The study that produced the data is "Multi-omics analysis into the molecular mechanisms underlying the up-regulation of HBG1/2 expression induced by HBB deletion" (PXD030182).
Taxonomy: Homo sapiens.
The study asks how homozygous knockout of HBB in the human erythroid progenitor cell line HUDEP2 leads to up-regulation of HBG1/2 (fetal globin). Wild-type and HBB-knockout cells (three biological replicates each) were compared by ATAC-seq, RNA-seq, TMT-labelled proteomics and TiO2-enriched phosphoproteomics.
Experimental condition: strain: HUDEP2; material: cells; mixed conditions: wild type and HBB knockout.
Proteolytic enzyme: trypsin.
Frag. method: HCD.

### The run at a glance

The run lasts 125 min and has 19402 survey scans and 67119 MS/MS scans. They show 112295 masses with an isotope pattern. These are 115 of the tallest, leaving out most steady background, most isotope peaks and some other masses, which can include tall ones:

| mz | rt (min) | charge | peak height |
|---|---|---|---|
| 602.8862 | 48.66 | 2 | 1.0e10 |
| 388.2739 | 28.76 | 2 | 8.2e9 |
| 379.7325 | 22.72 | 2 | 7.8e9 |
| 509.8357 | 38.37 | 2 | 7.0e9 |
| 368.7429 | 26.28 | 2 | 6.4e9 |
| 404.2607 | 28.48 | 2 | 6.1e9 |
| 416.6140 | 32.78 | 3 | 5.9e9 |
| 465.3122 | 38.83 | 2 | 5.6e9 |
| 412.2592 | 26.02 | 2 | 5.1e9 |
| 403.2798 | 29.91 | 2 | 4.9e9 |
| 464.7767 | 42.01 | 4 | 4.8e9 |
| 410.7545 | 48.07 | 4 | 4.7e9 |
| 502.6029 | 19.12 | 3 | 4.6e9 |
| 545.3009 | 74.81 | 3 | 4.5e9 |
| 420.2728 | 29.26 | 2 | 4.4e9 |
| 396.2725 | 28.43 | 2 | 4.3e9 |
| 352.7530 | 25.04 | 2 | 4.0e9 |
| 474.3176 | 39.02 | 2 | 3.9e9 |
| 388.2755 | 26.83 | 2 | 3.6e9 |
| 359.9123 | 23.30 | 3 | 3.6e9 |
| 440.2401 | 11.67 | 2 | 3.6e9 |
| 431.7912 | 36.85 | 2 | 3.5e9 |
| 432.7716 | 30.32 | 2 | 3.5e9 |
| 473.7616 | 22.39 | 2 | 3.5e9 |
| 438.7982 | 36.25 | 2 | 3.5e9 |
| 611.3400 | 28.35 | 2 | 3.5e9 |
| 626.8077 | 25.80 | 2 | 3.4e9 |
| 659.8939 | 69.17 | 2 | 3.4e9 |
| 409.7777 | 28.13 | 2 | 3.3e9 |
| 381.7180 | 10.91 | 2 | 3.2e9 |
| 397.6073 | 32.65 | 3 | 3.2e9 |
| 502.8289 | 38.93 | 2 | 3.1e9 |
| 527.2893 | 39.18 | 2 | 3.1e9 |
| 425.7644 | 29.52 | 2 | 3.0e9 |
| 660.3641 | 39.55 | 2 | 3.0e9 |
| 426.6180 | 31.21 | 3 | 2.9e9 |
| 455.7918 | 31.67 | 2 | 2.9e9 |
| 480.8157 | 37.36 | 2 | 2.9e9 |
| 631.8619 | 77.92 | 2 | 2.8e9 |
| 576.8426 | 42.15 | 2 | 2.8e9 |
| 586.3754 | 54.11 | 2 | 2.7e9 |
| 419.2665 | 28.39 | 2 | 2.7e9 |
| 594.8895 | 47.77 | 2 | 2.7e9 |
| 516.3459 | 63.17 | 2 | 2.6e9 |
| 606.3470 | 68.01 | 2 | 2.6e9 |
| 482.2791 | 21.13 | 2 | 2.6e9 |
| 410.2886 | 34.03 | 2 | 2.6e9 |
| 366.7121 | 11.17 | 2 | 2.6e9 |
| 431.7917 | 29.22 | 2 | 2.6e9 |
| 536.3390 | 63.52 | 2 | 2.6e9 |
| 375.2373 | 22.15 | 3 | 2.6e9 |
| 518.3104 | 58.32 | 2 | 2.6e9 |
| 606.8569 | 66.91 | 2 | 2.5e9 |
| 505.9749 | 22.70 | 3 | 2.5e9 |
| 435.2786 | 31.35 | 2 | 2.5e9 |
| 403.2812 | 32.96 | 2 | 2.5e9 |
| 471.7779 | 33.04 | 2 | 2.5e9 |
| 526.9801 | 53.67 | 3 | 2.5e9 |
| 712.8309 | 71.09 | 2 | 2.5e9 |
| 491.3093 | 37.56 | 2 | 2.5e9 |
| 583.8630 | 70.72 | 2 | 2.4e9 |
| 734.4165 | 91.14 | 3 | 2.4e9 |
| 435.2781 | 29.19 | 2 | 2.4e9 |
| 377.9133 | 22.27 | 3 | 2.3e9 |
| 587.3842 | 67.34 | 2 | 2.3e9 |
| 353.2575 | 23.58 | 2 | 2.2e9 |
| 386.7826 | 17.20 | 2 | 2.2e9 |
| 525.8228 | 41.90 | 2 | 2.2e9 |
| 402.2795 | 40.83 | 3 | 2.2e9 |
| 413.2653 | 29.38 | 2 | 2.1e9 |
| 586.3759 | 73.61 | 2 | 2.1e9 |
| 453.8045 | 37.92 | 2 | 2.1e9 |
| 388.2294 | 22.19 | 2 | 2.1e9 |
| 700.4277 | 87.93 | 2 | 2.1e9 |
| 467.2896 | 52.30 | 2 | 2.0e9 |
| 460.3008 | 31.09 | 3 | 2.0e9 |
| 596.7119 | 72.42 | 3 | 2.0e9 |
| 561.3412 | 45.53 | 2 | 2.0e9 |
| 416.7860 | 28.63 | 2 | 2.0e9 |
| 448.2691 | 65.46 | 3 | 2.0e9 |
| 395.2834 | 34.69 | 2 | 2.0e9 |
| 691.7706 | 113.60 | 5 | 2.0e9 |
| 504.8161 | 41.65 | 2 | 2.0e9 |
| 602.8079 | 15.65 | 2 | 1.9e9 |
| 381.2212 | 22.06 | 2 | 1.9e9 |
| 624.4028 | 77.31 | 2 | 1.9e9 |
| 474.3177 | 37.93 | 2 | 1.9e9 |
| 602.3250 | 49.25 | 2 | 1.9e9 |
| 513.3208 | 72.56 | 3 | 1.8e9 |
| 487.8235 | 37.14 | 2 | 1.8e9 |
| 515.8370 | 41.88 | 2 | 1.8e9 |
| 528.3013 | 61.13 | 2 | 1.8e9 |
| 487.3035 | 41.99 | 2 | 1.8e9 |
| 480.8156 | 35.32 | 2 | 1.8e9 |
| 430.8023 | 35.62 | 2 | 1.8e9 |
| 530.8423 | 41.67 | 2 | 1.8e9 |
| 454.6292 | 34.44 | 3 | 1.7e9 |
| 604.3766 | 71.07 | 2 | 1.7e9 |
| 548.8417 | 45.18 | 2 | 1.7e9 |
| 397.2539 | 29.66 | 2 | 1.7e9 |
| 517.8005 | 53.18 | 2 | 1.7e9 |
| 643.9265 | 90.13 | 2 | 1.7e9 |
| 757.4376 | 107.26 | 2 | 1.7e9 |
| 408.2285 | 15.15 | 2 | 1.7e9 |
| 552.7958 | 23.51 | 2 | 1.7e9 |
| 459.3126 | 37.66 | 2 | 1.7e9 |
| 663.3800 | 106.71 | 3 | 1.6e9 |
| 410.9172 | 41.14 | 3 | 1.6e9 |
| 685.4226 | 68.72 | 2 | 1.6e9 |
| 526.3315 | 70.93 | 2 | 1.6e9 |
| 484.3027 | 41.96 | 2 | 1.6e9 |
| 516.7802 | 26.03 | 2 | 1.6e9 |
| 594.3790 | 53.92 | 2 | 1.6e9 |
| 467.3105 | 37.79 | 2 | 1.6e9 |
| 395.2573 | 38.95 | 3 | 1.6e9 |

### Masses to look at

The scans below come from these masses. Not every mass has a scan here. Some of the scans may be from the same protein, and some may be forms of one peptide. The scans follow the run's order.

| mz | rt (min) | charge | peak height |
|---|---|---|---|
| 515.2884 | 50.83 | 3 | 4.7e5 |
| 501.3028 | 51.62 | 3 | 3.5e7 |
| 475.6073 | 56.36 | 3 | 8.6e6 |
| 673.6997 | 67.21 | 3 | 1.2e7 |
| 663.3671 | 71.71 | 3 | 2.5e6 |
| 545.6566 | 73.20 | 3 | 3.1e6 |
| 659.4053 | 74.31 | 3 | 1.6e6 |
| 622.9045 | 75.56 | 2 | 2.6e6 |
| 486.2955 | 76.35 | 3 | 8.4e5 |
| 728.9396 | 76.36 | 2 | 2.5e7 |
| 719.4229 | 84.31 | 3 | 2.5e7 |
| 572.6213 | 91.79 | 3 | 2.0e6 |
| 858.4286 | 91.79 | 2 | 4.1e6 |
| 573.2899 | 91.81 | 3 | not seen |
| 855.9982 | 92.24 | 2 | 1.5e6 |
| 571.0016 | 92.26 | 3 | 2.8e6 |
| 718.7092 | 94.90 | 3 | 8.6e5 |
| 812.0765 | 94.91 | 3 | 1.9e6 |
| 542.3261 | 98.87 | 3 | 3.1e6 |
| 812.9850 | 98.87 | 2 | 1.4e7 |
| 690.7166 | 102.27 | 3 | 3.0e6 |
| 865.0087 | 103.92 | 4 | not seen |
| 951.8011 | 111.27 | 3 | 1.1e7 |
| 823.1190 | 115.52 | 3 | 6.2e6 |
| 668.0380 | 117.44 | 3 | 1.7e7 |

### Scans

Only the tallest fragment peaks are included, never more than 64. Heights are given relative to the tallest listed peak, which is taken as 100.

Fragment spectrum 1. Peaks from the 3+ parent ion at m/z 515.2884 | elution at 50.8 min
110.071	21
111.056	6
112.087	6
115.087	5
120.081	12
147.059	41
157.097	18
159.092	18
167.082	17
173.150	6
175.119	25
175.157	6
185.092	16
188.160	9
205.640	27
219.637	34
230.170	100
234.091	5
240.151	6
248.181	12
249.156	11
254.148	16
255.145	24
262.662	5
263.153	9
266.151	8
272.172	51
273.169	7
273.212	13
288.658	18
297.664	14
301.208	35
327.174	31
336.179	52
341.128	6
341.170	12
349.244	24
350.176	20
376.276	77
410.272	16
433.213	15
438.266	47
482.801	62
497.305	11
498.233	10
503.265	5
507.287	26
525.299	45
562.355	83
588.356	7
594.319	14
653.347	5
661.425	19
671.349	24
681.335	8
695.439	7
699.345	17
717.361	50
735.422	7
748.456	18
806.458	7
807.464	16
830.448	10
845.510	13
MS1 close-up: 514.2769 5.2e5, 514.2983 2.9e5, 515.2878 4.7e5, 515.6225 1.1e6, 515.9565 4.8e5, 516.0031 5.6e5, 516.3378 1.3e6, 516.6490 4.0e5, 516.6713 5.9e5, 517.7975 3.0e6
Fragment annotation:
- 230.170: whole tag
- 562.355: y2
- 376.276: y1
- 438.266: b2
- 525.299: b3
- 301.208: b1
- 219.637: b2^2
- 507.287: b3-H2O
- 671.349: a4
- 110.071: Imm-H
- 350.176: b4^2
- 661.425: y3
- 748.456: y4
- 157.097: PS-CO internal
- 159.092: Imm-W
- 699.345: b4
- 167.082: PS-H2O internal
- 254.148: b3-H2O^2
- 185.092: PS internal
- 410.272: a2
- 433.213: b6-H2O^2
- 273.212: a1
- 845.510: y5
- 341.170: b4-H2O^2
- 497.305: a3
- 263.153: b3^2
- 681.335: b4-H2O
- 273.169: y2-NH3^2
Top candidate: [+229.1629]-AHSC[+71.0371]PSVWK[+229.1629] (prob. 90%)
Protein: Vitamin K-dependent protein S (PROS1, P07225)

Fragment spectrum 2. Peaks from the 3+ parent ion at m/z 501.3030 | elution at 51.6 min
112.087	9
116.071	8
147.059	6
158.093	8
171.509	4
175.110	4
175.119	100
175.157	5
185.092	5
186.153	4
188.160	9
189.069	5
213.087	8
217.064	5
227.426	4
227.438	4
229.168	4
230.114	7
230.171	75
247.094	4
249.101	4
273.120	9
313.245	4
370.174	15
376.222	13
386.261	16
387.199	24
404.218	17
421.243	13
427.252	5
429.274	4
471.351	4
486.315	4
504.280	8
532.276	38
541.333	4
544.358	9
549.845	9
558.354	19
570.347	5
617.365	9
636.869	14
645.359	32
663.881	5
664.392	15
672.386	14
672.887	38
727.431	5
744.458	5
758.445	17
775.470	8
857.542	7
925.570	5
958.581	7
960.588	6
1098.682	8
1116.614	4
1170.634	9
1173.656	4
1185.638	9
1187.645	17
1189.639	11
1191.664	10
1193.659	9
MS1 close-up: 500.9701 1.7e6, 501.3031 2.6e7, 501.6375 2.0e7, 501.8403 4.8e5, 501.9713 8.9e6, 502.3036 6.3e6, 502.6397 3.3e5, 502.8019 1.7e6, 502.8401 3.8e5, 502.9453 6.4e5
Fragment annotation:
- 175.119: y1
- 230.171: whole tag
- 532.276: b2
- 645.359: b3
- 387.199: y3
- 558.354: b5^2
- 404.218: b1
- 758.445: b4
- 664.392: b7^2
- 370.174: y3-NH3
- 376.222: a1
- 617.365: a3
- 112.087: Imm-R-NH3
- 273.120: y2-NH3
- 549.845: y7^2
- 158.093: y1-NH3
- 504.280: a2
- 213.087: PD internal
- 1098.682: y7
- 857.542: y5
- 727.431: y4-NH3
- 570.347: K[+229.1629]PD internal
- 185.092: PD-CO internal
- 744.458: y4
- 429.274: y5^2
- 541.333: y7-NH3^2
- 471.351: IK[+229.1629] internal
Top candidate: [+229.1629]-C[+71.0371]QLIK[+229.1629]PDR (prob. 90%)
Protein: Palmitoyltransferase ZDHHC20 (ZDHHC20, Q5W0Z9) (or a close relative)

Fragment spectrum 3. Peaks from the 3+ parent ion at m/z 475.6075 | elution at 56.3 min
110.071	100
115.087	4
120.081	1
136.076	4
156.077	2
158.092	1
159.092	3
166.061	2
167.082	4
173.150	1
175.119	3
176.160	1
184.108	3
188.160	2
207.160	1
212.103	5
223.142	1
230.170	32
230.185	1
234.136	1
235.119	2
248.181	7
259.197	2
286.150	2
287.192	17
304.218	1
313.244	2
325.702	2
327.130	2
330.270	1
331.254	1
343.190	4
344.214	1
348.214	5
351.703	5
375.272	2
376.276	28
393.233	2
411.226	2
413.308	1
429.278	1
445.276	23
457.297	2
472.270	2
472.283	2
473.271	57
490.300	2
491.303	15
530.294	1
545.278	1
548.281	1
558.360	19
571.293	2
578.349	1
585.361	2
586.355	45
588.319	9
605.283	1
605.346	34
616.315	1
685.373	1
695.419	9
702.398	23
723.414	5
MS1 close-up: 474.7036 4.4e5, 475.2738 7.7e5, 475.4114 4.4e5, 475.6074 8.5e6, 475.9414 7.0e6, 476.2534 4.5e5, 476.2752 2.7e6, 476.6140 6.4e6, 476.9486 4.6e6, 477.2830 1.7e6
Fragment annotation:
- 110.071: Imm-H
- 473.271: b2
- 586.355: b3
- 605.346: y3
- 230.170: whole tag
- 376.276: y1
- 445.276: a2
- 702.398: y4
- 558.360: a3
- 287.192: b1
- 491.303: y2
- 695.419: a4
- 588.319: y3-NH3
- 723.414: b4
- 212.103: PN internal
- 351.703: y4^2
- 343.190: y4-NH3^2
- 184.108: PN-CO internal
- 159.092: Imm-W
- 327.130: PND internal
- 235.119: HP internal
- 411.226: y5-H2O^2
- 259.197: a1
- 685.373: y4-NH3
Top candidate: (+229.16)-GWLHPNDK(+229.16) (prob. 99%)
Protein: SHC-transforming protein 1 (SHC1, P29353)

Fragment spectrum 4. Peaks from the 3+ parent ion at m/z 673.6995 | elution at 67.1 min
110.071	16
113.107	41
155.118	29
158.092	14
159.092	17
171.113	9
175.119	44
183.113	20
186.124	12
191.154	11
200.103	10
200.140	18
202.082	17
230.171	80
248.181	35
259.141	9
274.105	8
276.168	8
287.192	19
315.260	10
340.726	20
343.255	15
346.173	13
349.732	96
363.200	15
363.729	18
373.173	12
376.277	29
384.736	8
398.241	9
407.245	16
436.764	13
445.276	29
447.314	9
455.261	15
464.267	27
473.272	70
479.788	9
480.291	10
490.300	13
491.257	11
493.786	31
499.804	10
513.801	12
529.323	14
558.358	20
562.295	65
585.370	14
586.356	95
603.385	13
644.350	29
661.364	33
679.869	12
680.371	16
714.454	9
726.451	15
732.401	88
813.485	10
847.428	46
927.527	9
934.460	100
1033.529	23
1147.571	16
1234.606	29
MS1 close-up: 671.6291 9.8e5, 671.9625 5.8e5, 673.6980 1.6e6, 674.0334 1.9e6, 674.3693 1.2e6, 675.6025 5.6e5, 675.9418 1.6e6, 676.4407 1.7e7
Fragment annotation: no ion series assigned
Top candidate: none found

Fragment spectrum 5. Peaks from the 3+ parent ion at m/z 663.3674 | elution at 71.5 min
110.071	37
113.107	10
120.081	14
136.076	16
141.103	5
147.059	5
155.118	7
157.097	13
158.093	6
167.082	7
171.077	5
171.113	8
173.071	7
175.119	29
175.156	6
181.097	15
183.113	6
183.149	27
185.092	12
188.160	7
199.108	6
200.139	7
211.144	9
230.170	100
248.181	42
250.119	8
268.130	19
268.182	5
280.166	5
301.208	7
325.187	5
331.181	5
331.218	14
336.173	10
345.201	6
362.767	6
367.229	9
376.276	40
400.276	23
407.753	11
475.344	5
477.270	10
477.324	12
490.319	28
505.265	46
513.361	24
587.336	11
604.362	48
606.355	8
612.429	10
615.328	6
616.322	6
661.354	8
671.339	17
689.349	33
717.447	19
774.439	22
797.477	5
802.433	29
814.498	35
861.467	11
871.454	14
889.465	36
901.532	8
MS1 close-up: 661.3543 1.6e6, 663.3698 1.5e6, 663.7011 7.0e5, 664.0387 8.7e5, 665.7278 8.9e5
Fragment annotation:
- 230.170: whole tag
- 604.362: y3
- 505.265: b2
- 376.276: y1
- 889.465: b6
- 814.498: y5
- 689.349: b4
- 802.433: b5
- 490.319: y2
- 774.439: a5
- 717.447: y4
- 671.339: b4-H2O
- 331.218: b1
- 871.454: b6-H2O
- 861.467: a6
- 407.753: y5^2
- 587.336: y3-NH3
- 477.270: a2
- 661.354: a4
- 901.532: y6
- 797.477: y5-NH3
- 325.187: PLN internal
Top candidate: [+229.1629]-TC[+71.0371]PSLSPTSPLNNK[+229.1629] (prob. 90%)
Protein: E3 SUMO-protein ligase PIAS1 (PIAS1, O75925)

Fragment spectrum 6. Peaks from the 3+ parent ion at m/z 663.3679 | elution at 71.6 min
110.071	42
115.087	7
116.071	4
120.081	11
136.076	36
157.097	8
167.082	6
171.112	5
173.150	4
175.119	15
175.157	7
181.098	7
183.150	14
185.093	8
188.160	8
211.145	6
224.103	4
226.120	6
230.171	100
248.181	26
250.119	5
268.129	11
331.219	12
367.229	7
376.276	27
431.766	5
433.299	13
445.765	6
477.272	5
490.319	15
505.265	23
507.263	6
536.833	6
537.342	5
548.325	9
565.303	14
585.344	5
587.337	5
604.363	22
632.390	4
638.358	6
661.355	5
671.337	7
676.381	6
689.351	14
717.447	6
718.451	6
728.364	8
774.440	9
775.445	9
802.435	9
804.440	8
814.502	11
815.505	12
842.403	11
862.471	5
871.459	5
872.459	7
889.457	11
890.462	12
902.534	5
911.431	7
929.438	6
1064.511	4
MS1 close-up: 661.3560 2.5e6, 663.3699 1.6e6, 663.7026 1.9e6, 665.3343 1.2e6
The same precursor as scan 5 and at about the same time. Recurring here: that scan's b2, b4, b5, y1, y2, y3, y4 and y5.
Fragment annotation:
- 230.171: whole tag
- 376.276: y1
- 505.265: b2
- 604.363: y3
- 490.319: y2
- 689.351: b4
- 815.505: y5 13C
- 331.219: b1
- 814.502: y5
- 802.435: b5
- 774.440: a5
- 671.337: b4-H2O
- 717.447: y4
- 587.337: y3-NH3
- 661.355: a4
- 871.459: b6-H2O
- 477.272: a2
Top candidate: [+229.1629]-TC[+71.0371]PSLSPTSPLNNK[+229.1629] (prob. 90%)
Protein: E3 SUMO-protein ligase PIAS1 (PIAS1, O75925)

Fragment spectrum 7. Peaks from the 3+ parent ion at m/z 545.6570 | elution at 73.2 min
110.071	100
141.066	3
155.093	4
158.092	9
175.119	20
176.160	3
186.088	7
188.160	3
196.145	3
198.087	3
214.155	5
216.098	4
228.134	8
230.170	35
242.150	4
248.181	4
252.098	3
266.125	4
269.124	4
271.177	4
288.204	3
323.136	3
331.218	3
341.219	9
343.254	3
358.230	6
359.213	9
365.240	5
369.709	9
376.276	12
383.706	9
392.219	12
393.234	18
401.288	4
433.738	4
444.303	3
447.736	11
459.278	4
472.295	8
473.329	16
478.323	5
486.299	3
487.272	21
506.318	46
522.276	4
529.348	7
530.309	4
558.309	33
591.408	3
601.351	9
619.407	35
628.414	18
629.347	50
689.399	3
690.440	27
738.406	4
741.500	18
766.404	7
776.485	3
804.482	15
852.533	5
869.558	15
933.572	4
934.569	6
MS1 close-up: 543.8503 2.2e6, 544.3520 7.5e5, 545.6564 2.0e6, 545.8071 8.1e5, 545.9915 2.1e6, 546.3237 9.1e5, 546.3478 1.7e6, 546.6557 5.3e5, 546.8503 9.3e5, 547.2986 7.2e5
Fragment annotation:
- 110.071: Imm-H
- 629.347: b4
- 230.170: whole tag
- 558.309: b3
- 487.272: b2
- 175.119: y1
- 741.500: y6
- 628.414: y5
- 869.558: y7
- 447.736: b6^2
- 601.351: a4
- 341.219: QIV internal
- 383.706: b5^2
- 158.092: y1-NH3
- 228.134: VQ internal
- 529.348: y4
- 766.404: b5
- 358.230: b1
- 214.155: QI-CO internal
- 852.533: y7-NH3
- 271.177: y2-NH3
- 242.150: QI internal
- 738.406: a5
- 459.278: a2
- 530.309: a3
- 401.288: y3
- 266.125: HQ internal
- 288.204: y2
Top candidate: (+229.16)-QEAAHQIVQLIR (prob. 99%)
Protein: 5' exonuclease Apollo (DCLRE1B, Q9H816)

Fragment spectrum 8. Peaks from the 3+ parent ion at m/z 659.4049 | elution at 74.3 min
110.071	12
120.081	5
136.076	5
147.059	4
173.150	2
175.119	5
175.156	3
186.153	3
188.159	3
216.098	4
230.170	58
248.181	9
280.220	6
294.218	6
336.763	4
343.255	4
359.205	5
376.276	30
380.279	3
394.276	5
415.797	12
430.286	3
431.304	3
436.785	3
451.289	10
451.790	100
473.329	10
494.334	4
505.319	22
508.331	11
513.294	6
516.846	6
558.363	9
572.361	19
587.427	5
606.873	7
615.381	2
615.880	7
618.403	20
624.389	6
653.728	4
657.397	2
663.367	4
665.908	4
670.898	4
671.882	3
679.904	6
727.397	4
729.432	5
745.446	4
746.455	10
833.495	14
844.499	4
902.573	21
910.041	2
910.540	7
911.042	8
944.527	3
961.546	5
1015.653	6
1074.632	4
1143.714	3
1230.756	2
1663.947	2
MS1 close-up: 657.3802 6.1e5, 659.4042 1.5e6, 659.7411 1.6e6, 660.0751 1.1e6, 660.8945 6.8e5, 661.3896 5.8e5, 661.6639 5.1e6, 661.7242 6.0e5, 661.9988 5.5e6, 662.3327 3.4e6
Fragment annotation:
- 451.790: b4^2
- 230.170: whole tag
- 376.276: y1
- 505.319: y2
- 902.573: b4
- 618.403: y3
- 572.361: b6^2
- 833.495: y5
- 508.331: b5^2
- 746.455: y4
- 615.880: b7^2
- 606.873: b7-H2O^2
- 679.904: b8^2
- 1015.653: b5
- 294.218: b1^2
- 587.427: b1
- 394.276: b3^2
- 729.432: y4-NH3
- 961.546: y6
- 216.098: QS internal
- 653.728: precursor-NH3^3
- 1074.632: y7
- 670.898: b8-H2O^2
- 944.527: y6-NH3
- 1143.714: b6
- 1230.756: b7
Top candidate: (+229.16)-K(+229.16)ISDIQSQLEK(+229.16) (prob. 99%)
Protein: ATP-dependent RNA helicase DDX18 (DDX18, Q9NVP1)

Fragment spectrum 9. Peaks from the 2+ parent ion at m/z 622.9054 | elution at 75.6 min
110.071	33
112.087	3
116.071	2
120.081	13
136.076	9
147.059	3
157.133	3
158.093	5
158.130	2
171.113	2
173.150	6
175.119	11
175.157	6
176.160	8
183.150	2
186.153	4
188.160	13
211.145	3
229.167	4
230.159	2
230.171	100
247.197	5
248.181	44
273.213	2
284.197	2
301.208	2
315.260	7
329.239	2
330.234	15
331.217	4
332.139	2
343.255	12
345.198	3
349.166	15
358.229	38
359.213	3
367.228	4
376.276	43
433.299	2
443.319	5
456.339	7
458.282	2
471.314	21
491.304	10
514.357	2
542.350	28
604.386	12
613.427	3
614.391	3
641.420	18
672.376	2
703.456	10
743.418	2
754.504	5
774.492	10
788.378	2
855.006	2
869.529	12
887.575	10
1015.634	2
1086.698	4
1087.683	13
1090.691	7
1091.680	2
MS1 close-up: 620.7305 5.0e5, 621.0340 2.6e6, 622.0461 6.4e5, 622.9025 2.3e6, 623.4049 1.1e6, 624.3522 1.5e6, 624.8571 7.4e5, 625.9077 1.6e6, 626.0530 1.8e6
Fragment annotation:
- 230.171: whole tag
- 376.276: y1
- 358.229: b1
- 542.350: b3
- 471.314: b2
- 641.420: b4
- 330.234: a1
- 604.386: y3
- 869.529: b6
- 774.492: y5
- 703.456: y4
- 887.575: y6
- 491.304: y2
- 754.504: b5
- 443.319: a2
- 614.391: precursor-NH3^2
- 613.427: a4
- 284.197: LAV internal
- 514.357: a3
Top candidate: (+229.16)-QLAVLDK(+229.16) (prob. 99%)
Protein: Vitamin K-dependent protein S (PROS1, P07225)

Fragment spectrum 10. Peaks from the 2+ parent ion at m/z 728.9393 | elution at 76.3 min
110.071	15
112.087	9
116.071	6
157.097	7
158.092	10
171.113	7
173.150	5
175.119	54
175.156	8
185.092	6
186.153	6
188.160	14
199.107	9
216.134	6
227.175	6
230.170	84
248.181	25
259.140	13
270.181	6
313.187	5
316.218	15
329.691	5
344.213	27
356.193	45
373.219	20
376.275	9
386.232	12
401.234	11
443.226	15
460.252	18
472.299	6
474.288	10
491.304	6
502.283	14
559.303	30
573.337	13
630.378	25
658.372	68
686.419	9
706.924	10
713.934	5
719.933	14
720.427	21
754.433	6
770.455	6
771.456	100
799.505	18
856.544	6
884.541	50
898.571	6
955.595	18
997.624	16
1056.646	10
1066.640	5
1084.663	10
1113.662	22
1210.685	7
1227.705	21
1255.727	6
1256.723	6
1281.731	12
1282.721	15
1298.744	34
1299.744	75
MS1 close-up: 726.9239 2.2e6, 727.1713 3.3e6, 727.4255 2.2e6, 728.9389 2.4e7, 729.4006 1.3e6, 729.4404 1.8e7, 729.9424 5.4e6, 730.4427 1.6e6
Fragment annotation:
- 771.456: b6
- 230.170: whole tag
- 658.372: b5
- 175.119: y1
- 884.541: b7
- 356.193: y3-NH3
- 559.303: b4
- 344.213: b1
- 630.378: a5
- 1113.662: y11
- 720.427: precursor-NH3^2
- 373.219: y3
- 799.505: y7
- 955.595: y9
- 460.252: y4
- 997.624: b8
- 316.218: a1
- 443.226: y4-NH3
- 719.933: precursor-H2O^2
- 502.283: b3
- 259.140: y2-NH3
- 573.337: y5
- 401.234: b2
- 158.092: y1-NH3
- 474.288: a3
- 1056.646: y10
- 1084.663: b9
- 199.107: PT internal
- 112.087: Imm-R-NH3
- 686.419: y6
- 157.097: GV internal
- 171.113: PT-CO internal
- 270.181: GVL internal
- 227.175: LI internal
- 754.433: b6-NH3
- 898.571: y8
- 185.092: SP internal
- 856.544: a7
- 1066.640: b9-H2O
Top candidate: (+229.16)-NGTGVLILSPTR (prob. 99%)
Protein: ATP-dependent RNA helicase DDX18 (DDX18, Q9NVP1)

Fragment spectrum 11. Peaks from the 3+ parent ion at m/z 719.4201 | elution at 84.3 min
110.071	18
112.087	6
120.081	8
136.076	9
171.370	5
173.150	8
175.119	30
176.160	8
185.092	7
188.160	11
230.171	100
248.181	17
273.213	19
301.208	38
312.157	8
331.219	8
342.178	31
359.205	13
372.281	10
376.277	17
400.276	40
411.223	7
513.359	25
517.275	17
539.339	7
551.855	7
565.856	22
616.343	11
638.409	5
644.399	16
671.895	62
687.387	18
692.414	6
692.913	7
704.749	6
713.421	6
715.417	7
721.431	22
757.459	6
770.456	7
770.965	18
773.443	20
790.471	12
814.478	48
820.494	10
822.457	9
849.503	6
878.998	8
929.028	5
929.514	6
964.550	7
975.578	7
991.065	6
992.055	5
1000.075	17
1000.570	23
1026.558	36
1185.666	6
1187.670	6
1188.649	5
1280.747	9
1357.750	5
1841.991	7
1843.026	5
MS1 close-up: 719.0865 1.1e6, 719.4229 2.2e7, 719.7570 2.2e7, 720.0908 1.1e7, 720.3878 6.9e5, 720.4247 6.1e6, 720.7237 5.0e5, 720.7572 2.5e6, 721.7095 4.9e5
Fragment annotation:
- 230.171: whole tag
- 671.895: b8^2
- 814.478: y8
- 400.276: b2
- 301.208: b1
- 1026.558: y10
- 342.178: y3-NH3
- 175.119: y1
- 513.359: b3
- 721.431: b9^2
- 565.856: b6^2
- 773.443: b5
- 273.213: a1
- 770.965: b10^2
- 517.275: y5
- 644.399: b4
- 359.205: y3
- 616.343: y6
- 820.494: b11^2
- 372.281: a2
- 822.457: y13^2
- 878.998: y14^2
- 312.157: PDV internal
- 715.417: y7
- 185.092: PS internal
- 692.913: y11^2 13C
- 411.223: PDVV internal
- 692.414: y11^2
- 929.514: y9
- 713.421: precursor-H2O^3
- 112.087: Imm-R-NH3
Top candidate: (+229.16)-AVLMEK(+229.16)PDVVVGTPSR (prob. 99%)
Protein: Probable ATP-dependent RNA helicase DDX56 (DDX56, Q9NY93)

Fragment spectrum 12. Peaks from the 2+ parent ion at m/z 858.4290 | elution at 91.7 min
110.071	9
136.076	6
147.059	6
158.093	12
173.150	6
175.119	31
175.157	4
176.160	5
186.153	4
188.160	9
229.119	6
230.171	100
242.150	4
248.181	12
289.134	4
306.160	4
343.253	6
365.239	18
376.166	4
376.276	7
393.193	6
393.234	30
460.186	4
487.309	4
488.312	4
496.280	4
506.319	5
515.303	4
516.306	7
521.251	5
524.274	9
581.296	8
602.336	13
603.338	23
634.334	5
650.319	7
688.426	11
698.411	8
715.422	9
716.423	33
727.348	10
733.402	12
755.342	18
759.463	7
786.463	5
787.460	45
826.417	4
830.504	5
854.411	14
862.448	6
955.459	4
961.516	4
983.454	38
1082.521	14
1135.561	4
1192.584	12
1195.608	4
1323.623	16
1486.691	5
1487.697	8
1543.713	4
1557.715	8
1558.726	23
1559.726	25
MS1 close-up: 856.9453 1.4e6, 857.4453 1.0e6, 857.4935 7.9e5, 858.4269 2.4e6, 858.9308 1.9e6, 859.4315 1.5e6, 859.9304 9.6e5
Fragment annotation:
- 230.171: whole tag
- 983.454: b6
- 175.119: y1
- 393.234: b1
- 365.239: a1
- 755.342: b4
- 1323.623: y11
- 1082.521: b7
- 854.411: b5
- 1192.584: y10
- 733.402: y6
- 158.093: y1-NH3
- 727.348: a4
- 524.274: b2
- 581.296: b3
- 862.448: y7
- 136.076: Imm-Y
- 393.193: y3
- 634.334: y5
- 521.251: y4
- 496.280: a2
- 1195.608: b8
- 955.459: a6
- 289.134: y2-NH3
- 306.160: y2
- 1135.561: y9
- 826.417: a5
- 376.166: y3-NH3
- 460.186: GC[+71.0371]VE internal
- 961.516: y8
Top candidate: [+229.1629]-YMGC[+71.0371]VEVLQSMR (prob. 90%)
Protein: SHC-transforming protein 1 (SHC1, P29353) (or a close relative)

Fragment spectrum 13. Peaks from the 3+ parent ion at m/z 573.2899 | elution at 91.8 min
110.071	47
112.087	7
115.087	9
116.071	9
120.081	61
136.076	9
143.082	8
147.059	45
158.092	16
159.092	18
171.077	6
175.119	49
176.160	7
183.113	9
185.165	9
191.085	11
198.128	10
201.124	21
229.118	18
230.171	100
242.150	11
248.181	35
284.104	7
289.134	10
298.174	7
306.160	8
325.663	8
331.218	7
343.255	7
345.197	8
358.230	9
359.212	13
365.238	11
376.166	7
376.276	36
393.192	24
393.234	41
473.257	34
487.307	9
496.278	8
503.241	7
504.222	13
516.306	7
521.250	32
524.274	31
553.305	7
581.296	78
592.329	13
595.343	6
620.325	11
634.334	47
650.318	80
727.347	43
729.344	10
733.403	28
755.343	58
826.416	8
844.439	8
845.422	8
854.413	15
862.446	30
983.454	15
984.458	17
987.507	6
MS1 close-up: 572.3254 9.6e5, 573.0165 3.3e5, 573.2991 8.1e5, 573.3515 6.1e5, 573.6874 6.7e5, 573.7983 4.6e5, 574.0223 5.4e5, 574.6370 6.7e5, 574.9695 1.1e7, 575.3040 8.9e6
Fragment annotation:
- 230.171: whole tag
- 581.296: b3
- 755.343: b4
- 175.119: y1
- 634.334: y5
- 727.347: a4
- 393.234: b1
- 521.250: y4
- 524.274: b2
- 862.446: y7
- 733.403: y6
- 393.192: y3
- 201.124: VE-CO internal
- 229.118: VE internal
- 984.458: b6 13C
- 158.092: y1-NH3
- 854.413: b5
- 983.454: b6
- 504.222: y4-NH3
- 242.150: LQ internal
- 365.238: a1
- 289.134: y2-NH3
- 136.076: Imm-Y
- 826.416: a5
- 844.439: y7-H2O
- 306.160: y2
- 845.422: y7-NH3
- 496.278: a2
- 503.241: y4-H2O
- 376.166: y3-NH3
- 553.305: a3
- 112.087: Imm-R-NH3
Top candidate: [+229.1629]-YMGC[+71.0371]VEVLQSMR selected as M+2 (prob. 90%)
Protein: SHC-transforming protein 1 (SHC1, P29353) (or a close relative)

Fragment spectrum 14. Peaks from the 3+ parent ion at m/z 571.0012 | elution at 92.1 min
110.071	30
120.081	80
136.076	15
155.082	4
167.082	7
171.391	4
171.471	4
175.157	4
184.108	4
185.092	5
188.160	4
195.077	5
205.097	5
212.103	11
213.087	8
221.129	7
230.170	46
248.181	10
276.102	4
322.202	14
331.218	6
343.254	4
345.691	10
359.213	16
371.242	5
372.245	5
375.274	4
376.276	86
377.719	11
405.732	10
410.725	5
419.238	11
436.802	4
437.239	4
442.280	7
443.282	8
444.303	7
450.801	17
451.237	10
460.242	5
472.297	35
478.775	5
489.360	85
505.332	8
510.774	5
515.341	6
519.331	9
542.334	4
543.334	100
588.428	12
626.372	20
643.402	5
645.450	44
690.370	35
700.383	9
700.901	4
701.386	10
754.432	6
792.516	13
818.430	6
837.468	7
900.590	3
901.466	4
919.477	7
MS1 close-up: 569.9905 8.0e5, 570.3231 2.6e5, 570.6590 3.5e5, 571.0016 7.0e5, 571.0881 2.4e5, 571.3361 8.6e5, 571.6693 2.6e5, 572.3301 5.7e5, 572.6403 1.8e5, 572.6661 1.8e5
Fragment annotation:
- 543.334: b3
- 376.276: y1
- 489.360: y2
- 120.081: Imm-F
- 230.170: whole tag
- 645.450: y4
- 690.370: b4
- 472.297: b2
- 626.372: b4-CH4SO
- 359.213: b1
- 792.516: y5
- 588.428: y3
- 919.477: b6
- 444.303: a2
- 818.430: b5
- 754.432: b5-CH4SO
- 515.341: a3
- 331.218: a1
- 205.097: FG internal
- 276.102: M(+15.99)Q internal
- 901.466: b6-H2O
Top candidate: (+229.16)-ELAM(+15.99)QTFGVLK(+229.16) (prob. 99%)
Protein: ATP-dependent RNA helicase DDX18 (DDX18, Q9NVP1)

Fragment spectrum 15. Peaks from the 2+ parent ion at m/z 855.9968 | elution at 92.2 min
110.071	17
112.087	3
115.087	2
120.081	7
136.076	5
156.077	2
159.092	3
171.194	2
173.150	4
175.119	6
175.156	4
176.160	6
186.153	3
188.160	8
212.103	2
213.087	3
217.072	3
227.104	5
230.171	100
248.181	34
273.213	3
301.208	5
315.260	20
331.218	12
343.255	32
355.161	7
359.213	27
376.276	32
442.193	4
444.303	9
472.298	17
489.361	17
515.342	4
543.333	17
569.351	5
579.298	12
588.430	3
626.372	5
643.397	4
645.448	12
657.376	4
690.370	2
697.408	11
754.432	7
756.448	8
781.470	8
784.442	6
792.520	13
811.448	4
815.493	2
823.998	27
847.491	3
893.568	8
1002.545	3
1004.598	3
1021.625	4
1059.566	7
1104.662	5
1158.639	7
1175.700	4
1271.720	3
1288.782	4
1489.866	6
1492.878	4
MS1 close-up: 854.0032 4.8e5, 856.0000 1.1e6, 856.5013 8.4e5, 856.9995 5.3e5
The same neutral mass as scan 14, at another charge and at about the same time. Shared peaks include that scan's b2, b3, b4, y1, y2, y3, y4 and y5.
Fragment annotation:
- 230.171: whole tag
- 376.276: y1
- 823.998: precursor-CH4SO^2
- 359.213: b1
- 472.298: b2
- 543.333: b3
- 489.361: y2
- 792.520: y5
- 331.218: a1
- 645.448: y4
- 444.303: a2
- 893.568: y6
- 120.081: Imm-F
- 1158.639: b9-CH4SO
- 754.432: b5-CH4SO
- 1059.566: b8-CH4SO
- 626.372: b4-CH4SO
- 1104.662: y8-CH4SO
- 515.342: a3
- 1175.700: y9-CH4SO
- 1288.782: y10-CH4SO
- 1021.625: y7
- 847.491: precursor-NH3^2
- 1002.545: b7-CH4SO
- 588.430: y3
- 1271.720: b10-CH4SO
- 1004.598: y7-NH3
- 690.370: b4
Top candidate: (+229.16)-ELAM(+15.99)QTFGVLK(+229.16) (prob. 99%)
Protein: ATP-dependent RNA helicase DDX18 (DDX18, Q9NVP1)

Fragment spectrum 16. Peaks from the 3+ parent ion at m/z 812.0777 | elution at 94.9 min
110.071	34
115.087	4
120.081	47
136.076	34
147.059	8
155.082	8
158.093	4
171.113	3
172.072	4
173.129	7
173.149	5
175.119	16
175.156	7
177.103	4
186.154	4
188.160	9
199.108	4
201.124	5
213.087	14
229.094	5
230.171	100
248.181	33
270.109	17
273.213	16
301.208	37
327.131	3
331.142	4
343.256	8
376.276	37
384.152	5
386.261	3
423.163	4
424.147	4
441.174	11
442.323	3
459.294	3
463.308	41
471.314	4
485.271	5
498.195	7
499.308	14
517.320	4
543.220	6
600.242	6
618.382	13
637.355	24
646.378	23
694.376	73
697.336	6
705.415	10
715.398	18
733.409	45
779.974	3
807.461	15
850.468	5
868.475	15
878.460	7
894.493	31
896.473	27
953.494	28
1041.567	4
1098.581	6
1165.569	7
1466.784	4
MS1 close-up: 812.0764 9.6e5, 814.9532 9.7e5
Fragment annotation:
- 230.171: whole tag
- 694.376: y4
- 120.081: Imm-F
- 733.409: b5
- 463.308: y2
- 376.276: y1
- 301.208: b1
- 136.076: Imm-Y
- 894.493: y6
- 953.494: b7
- 896.473: b6
- 637.355: y3
- 646.378: b4
- 715.398: b5-H2O
- 270.109: GPD internal
- 273.213: a1
- 868.475: a6
- 807.461: y5
- 499.308: b3
- 213.087: PD internal
- 618.382: a4
- 441.174: PDGNG internal
- 705.415: a5
- 155.082: GP internal
- 878.460: b6-H2O
- 173.129: SL-CO internal
- 1165.569: b9
- 1098.581: y8
- 229.094: GNG internal
- 384.152: PDGN internal
- 201.124: SL internal
- 199.108: PT internal
- 471.314: a3
- 172.072: GN internal
- 1041.567: y7
- 327.131: GPDG internal
- 171.113: LG internal
Top candidate: [+229.1629]-APTFSYGPDGNGFSLGC[+71.0371]SK[+229.1629] (prob. 90%)
Protein: Palmitoyltransferase ZDHHC20 (ZDHHC20, Q5W0Z9)

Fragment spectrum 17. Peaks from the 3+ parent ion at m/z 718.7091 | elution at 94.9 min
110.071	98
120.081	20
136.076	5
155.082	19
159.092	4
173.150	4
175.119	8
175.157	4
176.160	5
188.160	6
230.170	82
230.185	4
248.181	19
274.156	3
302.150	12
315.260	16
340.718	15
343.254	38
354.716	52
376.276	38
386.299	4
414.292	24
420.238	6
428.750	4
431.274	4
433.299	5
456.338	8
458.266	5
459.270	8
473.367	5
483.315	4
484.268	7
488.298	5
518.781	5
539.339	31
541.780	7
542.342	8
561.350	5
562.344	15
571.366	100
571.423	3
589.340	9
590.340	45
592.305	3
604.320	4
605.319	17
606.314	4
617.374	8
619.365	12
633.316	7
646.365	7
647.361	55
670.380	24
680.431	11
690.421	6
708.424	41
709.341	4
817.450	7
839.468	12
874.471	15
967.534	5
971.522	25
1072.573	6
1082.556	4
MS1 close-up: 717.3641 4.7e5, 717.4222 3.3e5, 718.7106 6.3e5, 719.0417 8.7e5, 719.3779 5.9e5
Fragment annotation:
- 571.366: b3
- 110.071: Imm-H
- 230.170: whole tag
- 354.716: b4^2
- 708.424: b4
- 343.254: b1
- 376.276: y1
- 539.339: y2
- 971.522: y6
- 670.380: y3
- 120.081: Imm-F
- 155.082: PG internal
- 315.260: a1
- 874.471: y5
- 302.150: PGF internal
- 839.468: b5
- 680.431: a4
- 456.338: b2
- 817.450: y4
- 484.268: b6^2
- 541.780: b7^2
- 1072.573: y7
- 690.421: b4-H2O
- 420.238: b5^2
- 136.076: Imm-Y
- 1082.556: b7
- 592.305: b8^2
Top candidate: (+229.16)-LLDHMQN(+0.98)TPGFMYK(+229.16) (prob. 99%)
Protein: ATP-dependent RNA helicase DDX18 (DDX18, Q9NVP1)

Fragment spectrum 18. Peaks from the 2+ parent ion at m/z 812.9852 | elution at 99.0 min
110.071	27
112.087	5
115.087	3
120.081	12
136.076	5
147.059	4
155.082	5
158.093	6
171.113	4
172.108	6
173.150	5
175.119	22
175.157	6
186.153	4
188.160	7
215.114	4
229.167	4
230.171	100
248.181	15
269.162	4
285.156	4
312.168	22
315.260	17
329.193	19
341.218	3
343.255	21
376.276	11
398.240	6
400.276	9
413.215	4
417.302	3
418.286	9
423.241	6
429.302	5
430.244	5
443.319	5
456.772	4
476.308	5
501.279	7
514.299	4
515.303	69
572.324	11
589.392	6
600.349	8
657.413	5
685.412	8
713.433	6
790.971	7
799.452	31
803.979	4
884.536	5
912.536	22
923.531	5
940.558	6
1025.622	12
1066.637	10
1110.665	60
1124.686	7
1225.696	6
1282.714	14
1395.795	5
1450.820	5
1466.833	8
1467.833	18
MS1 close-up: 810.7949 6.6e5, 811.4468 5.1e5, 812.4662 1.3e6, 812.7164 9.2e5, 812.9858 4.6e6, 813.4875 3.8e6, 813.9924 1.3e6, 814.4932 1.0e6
Fragment annotation:
- 230.171: whole tag
- 515.303: b3
- 1110.665: y11
- 799.452: b6
- 312.168: y3-NH3
- 912.536: b7
- 175.119: y1
- 343.255: b1
- 329.193: y3
- 315.260: a1
- 1282.714: y13
- 1025.622: b8
- 572.324: b4
- 400.276: b2
- 685.412: b5
- 600.349: y6
- 1124.686: b9
- 501.279: y5
- 1225.696: y12
- 713.433: y7
- 940.558: y9
- 398.240: GINI internal
- 158.093: y1-NH3
- 657.413: a5
- 155.082: PG internal
- 430.244: y4
- 112.087: Imm-R-NH3
- 923.531: y9-NH3
- 884.536: a7
- 285.156: GIN internal
- 803.979: precursor-H2O^2
- 215.114: y2-NH3
- 171.113: GI internal
- 413.215: y4-NH3
- 341.218: INI internal
Top candidate: (+229.16)-LGN(+0.98)GINIIVATPGR (prob. 99%)
Protein: ATP-dependent RNA helicase DDX18 (DDX18, Q9NVP1)

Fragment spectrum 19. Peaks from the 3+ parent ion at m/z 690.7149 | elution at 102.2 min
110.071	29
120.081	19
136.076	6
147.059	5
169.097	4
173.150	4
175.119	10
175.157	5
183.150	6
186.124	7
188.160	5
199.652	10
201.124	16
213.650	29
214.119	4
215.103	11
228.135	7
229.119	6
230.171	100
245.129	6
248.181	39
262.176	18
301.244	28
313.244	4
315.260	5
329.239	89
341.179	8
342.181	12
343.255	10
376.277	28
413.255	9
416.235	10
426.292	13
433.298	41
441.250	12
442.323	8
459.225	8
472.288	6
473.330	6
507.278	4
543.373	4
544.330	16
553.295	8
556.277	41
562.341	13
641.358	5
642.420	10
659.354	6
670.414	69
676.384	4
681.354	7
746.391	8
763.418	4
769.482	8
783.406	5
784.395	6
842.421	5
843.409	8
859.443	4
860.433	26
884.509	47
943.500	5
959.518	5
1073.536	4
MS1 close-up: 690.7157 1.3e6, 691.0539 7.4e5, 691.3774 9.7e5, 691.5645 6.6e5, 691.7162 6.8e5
Fragment annotation: no ion series assigned
Top candidate: no peptide assigned

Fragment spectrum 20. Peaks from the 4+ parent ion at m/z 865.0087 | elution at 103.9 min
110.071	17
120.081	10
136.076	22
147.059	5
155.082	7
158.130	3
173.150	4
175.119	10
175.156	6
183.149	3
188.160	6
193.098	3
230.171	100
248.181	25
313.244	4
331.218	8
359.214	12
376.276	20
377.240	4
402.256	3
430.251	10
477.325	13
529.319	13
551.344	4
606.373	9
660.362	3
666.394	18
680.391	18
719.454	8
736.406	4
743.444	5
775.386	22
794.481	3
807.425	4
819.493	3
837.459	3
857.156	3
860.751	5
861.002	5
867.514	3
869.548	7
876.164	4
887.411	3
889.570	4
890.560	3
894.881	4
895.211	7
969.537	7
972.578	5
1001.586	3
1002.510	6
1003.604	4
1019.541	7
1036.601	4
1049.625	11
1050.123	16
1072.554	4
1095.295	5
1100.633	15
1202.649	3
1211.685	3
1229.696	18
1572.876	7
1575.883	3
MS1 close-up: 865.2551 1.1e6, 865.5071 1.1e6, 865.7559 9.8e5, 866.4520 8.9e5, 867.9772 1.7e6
Fragment annotation:
- 230.171: whole tag
- 775.386: b5
- 376.276: y1
- 680.391: b8^2
- 1229.696: y9
- 1050.123: y15^2 13C
- 529.319: b3
- 477.325: y2
- 359.214: b1
- 1049.625: y15^2
- 430.251: b2
- 120.081: Imm-F
- 606.373: y3
- 719.454: y4
- 331.218: a1
- 869.548: PGPLFK(+229.16) internal
- 895.211: y18^3 13C
- 1002.510: b7
- 860.751: precursor-NH3^4
- 861.002: precursor-NH3^4 13C
- 972.578: y13^2
- 743.444: b14^3
- 894.881: y18^3
- 1003.604: y7
- 660.362: b4
- 1211.685: y9-H2O
- 402.256: a2
- 867.514: y11^2
Top candidate: (+229.16)-EAVMDINK(+229.16)PGPLFK(+229.16)PENGLLETK(+229.16) (prob. 99%)
Protein: Vitamin K-dependent protein S (PROS1, P07225)

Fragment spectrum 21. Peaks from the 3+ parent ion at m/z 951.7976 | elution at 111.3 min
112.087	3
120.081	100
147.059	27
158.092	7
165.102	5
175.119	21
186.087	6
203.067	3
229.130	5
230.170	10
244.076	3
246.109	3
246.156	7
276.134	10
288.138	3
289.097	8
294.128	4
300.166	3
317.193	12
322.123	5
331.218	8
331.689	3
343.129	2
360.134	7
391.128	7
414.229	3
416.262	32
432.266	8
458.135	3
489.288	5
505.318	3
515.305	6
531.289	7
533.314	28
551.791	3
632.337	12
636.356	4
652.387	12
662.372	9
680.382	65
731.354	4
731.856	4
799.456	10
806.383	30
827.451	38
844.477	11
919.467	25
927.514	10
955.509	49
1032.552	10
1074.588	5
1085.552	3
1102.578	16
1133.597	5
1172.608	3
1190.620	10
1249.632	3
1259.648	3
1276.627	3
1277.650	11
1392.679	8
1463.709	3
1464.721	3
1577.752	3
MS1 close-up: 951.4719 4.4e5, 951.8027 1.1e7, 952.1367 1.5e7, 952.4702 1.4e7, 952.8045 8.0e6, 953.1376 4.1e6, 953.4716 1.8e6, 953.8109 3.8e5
Fragment annotation:
- 120.081: Imm-F
- 680.382: b4
- 955.509: b6
- 827.451: b5
- 416.262: y4
- 806.383: y7
- 533.314: b3
- 919.467: y8
- 175.119: y1
- 1102.578: b7
- 652.387: a4
- 632.337: y6
- 317.193: y3
- 1277.650: y12
- 276.134: FQ internal
- 1032.552: y9
- 1190.620: y11
- 927.514: a6
- 799.456: a5
- 230.170: whole tag
- 662.372: b4-H2O
- 331.218: b1
- 1392.679: y13
- 432.266: b2
- 289.097: C[+71.0371]N internal
- 158.092: y1-NH3
- 531.289: y5
- 391.128: C[+71.0371]TD internal
- 246.156: y2
- 360.134: C[+71.0371]NA internal
- 186.087: NA internal
- 515.305: b3-H2O
- 1074.588: a7
- 1133.597: y10
- 229.130: y2-NH3
- 322.123: FC[+71.0371] internal
- 294.128: FC[+71.0371]-CO internal
- 505.318: a3
- 1577.752: y15
- 1464.721: y14 13C
- 300.166: y3-NH3
- 203.067: DS internal
- 1172.608: y11-H2O
- 1463.709: y14
- 246.109: SGT internal
- 288.138: LC[+71.0371] internal
- 1085.552: b7-NH3
- 112.087: Imm-R-NH3
- 1259.648: y12-H2O
- 1276.627: b8
Top candidate: [+229.1629]-TTTFFQFC[+71.0371]NADSGTLLC[+71.0371]TDVAAR (prob. 90%)
Protein: ATP-dependent RNA helicase DDX18 (DDX18, Q9NVP1)

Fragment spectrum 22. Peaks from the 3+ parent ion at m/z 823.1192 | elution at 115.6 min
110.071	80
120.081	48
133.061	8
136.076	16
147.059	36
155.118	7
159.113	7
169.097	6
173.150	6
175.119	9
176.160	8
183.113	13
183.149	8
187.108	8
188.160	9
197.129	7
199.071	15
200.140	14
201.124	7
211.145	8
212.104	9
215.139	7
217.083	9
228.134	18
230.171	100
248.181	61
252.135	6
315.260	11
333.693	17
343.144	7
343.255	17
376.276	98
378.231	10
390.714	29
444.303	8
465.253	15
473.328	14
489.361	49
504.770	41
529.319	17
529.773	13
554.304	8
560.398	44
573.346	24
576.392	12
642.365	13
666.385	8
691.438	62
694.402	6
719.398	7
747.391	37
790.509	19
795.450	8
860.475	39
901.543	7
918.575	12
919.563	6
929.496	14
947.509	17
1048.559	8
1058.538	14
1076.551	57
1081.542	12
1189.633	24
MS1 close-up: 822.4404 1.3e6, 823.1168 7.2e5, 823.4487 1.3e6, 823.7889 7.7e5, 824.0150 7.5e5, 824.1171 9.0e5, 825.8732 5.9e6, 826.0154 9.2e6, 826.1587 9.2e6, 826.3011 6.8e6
Fragment annotation:
- 230.171: whole tag
- 376.276: y1
- 691.438: y4
- 1076.551: b7
- 489.361: y2
- 560.398: y3
- 860.475: b5
- 747.391: b4
- 573.346: b3
- 1189.633: b8
- 790.509: y5
- 228.134: VQ internal
- 343.255: b1
- 947.509: b6
- 199.071: SE-H2O internal
- 929.496: b6-H2O
- 1058.538: b7-H2O
- 200.140: VQ-CO internal
- 183.113: LS-H2O internal
- 315.260: a1
- 217.083: SE internal
- 187.108: SV internal
- 444.303: b2
- 1048.559: a7
- 159.113: SV-CO internal
- 901.543: y6-NH3
- 201.124: LS internal
- 719.398: a4
- 169.097: SV-H2O internal
Top candidate: [+229.1629]-ITEC[+71.0371]LSELC[+71.0371]SVQVMALK[+229.1629] (prob. 90%)
Protein: Transportin-3 (TNPO3, Q9Y5L0)

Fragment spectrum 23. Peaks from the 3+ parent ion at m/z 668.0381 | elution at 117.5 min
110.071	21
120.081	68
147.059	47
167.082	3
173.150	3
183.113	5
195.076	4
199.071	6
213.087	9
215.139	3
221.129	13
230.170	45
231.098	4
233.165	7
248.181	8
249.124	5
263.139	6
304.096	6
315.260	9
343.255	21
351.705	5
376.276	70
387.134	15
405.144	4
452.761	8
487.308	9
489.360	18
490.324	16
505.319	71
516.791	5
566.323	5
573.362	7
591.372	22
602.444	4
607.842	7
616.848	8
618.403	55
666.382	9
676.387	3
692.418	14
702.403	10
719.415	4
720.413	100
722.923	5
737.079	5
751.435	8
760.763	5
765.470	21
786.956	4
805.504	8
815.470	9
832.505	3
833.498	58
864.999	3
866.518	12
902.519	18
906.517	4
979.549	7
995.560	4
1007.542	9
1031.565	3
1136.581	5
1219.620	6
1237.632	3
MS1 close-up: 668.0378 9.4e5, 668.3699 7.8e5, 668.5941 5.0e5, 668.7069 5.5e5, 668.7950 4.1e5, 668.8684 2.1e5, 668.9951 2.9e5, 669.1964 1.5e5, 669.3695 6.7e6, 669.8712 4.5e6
Fragment annotation:
- 720.413: b4
- 505.319: y2
- 376.276: y1
- 120.081: Imm-F
- 833.498: b5
- 618.403: y3
- 230.170: whole tag
- 591.372: b3
- 765.470: y4
- 343.255: b1
- 490.324: b2
- 387.134: C[+71.0371]ET-H2O internal
- 692.418: a4
- 221.129: FT-CO internal
- 866.518: y5
- 702.403: b4-H2O
- 315.260: a1
- 487.308: y2-H2O
- 1007.542: b6
- 213.087: TE-H2O internal
- 805.504: a5
- 979.549: a6
- 573.362: b3-H2O
- 1219.620: b8-H2O
- 304.096: C[+71.0371]E internal
- 249.124: FT internal
- 1136.581: b7
- 231.098: TE internal
- 405.144: C[+71.0371]ET internal
- 995.560: y6
- 1237.632: b8
Top candidate: [+229.1629]-IFTELC[+71.0371]ETFLEK[+229.1629] (prob. 90%)
Protein: Transportin-3 (TNPO3, Q9Y5L0)

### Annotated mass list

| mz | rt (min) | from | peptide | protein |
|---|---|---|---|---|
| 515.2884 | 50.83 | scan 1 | [+229.1629]-AHSC[+71.0371]PSVWK[+229.1629] | PROS1 |
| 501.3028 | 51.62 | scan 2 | [+229.1629]-C[+71.0371]QLIK[+229.1629]PDR | ZDHHC20 (or a close relative) |
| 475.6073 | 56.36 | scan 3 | (+229.16)-GWLHPNDK(+229.16) | SHC1 |
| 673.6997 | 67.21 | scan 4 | not assigned | - |
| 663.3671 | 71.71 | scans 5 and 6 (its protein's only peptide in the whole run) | [+229.1629]-TC[+71.0371]PSLSPTSPLNNK[+229.1629] | PIAS1 (rests on one peptide) |
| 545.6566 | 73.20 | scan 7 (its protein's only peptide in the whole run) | (+229.16)-QEAAHQIVQLIR | DCLRE1B (rests on one peptide) |
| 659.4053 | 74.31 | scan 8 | (+229.16)-K(+229.16)ISDIQSQLEK(+229.16) | DDX18 |
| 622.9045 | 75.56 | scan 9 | (+229.16)-QLAVLDK(+229.16) | PROS1 |
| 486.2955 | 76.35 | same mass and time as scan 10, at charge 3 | (+229.16)-NGTGVLILSPTR | DDX18 |
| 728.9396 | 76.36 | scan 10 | (+229.16)-NGTGVLILSPTR | DDX18 |
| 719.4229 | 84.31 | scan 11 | (+229.16)-AVLMEK(+229.16)PDVVVGTPSR | DDX56 |
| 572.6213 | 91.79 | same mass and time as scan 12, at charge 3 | [+229.1629]-YMGC[+71.0371]VEVLQSMR | SHC1 (or a close relative) |
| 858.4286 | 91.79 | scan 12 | [+229.1629]-YMGC[+71.0371]VEVLQSMR | SHC1 (or a close relative) |
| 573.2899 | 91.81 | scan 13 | [+229.1629]-YMGC[+71.0371]VEVLQSMR selected as M+2 | SHC1 (or a close relative) |
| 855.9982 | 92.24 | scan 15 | (+229.16)-ELAM(+15.99)QTFGVLK(+229.16) | DDX18 |
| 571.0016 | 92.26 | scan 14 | (+229.16)-ELAM(+15.99)QTFGVLK(+229.16) | DDX18 |
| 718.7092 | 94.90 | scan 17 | (+229.16)-LLDHMQN(+0.98)TPGFMYK(+229.16) | DDX18 |
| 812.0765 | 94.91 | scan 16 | [+229.1629]-APTFSYGPDGNGFSLGC[+71.0371]SK[+229.1629] | ZDHHC20 |
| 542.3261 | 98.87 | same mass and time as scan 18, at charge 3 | (+229.16)-LGN(+0.98)GINIIVATPGR | DDX18 |
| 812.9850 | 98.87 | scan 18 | (+229.16)-LGN(+0.98)GINIIVATPGR | DDX18 |
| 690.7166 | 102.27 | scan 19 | not assigned | - |
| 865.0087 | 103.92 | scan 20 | (+229.16)-EAVMDINK(+229.16)PGPLFK(+229.16)PENGLLETK(+229.16) | PROS1 |
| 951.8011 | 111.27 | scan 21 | [+229.1629]-TTTFFQFC[+71.0371]NADSGTLLC[+71.0371]TDVAAR | DDX18 |
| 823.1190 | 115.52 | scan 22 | [+229.1629]-ITEC[+71.0371]LSELC[+71.0371]SVQVMALK[+229.1629] | TNPO3 |
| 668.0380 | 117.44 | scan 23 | [+229.1629]-IFTELC[+71.0371]ETFLEK[+229.1629] | TNPO3 |

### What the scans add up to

- Scans 1, 9 and 20: 3 peptides of Vitamin K-dependent protein S (PROS1, P07225). These scans cover residues 402-424, 603-609 and 663-671 of its 676 residues.
- Scans 2 and 16: 2 peptides of Palmitoyltransferase ZDHHC20 (ZDHHC20, Q5W0Z9). These scans cover residues 131-138 and 247-265 of its 365 residues. 1 of the peptides could also come from a close relative.
- Scans 3, 12 and 13: 2 peptides of SHC-transforming protein 1 (SHC1, P29353). These scans cover residues 147-154 and 166-177 of its 583 residues. 1 of the peptides could also come from a close relative.
- Scans 8, 10, 14, 15, 17, 18 and 21: 6 peptides of ATP-dependent RNA helicase DDX18 (DDX18, Q9NVP1). These scans cover residues 250-272, 298-325, 465-487 and 557-567 of its 670 residues.
- Scans 22 and 23: 2 peptides of Transportin-3 (TNPO3, Q9Y5L0). These scans cover residues 298-309 and 577-593 of its 923 residues.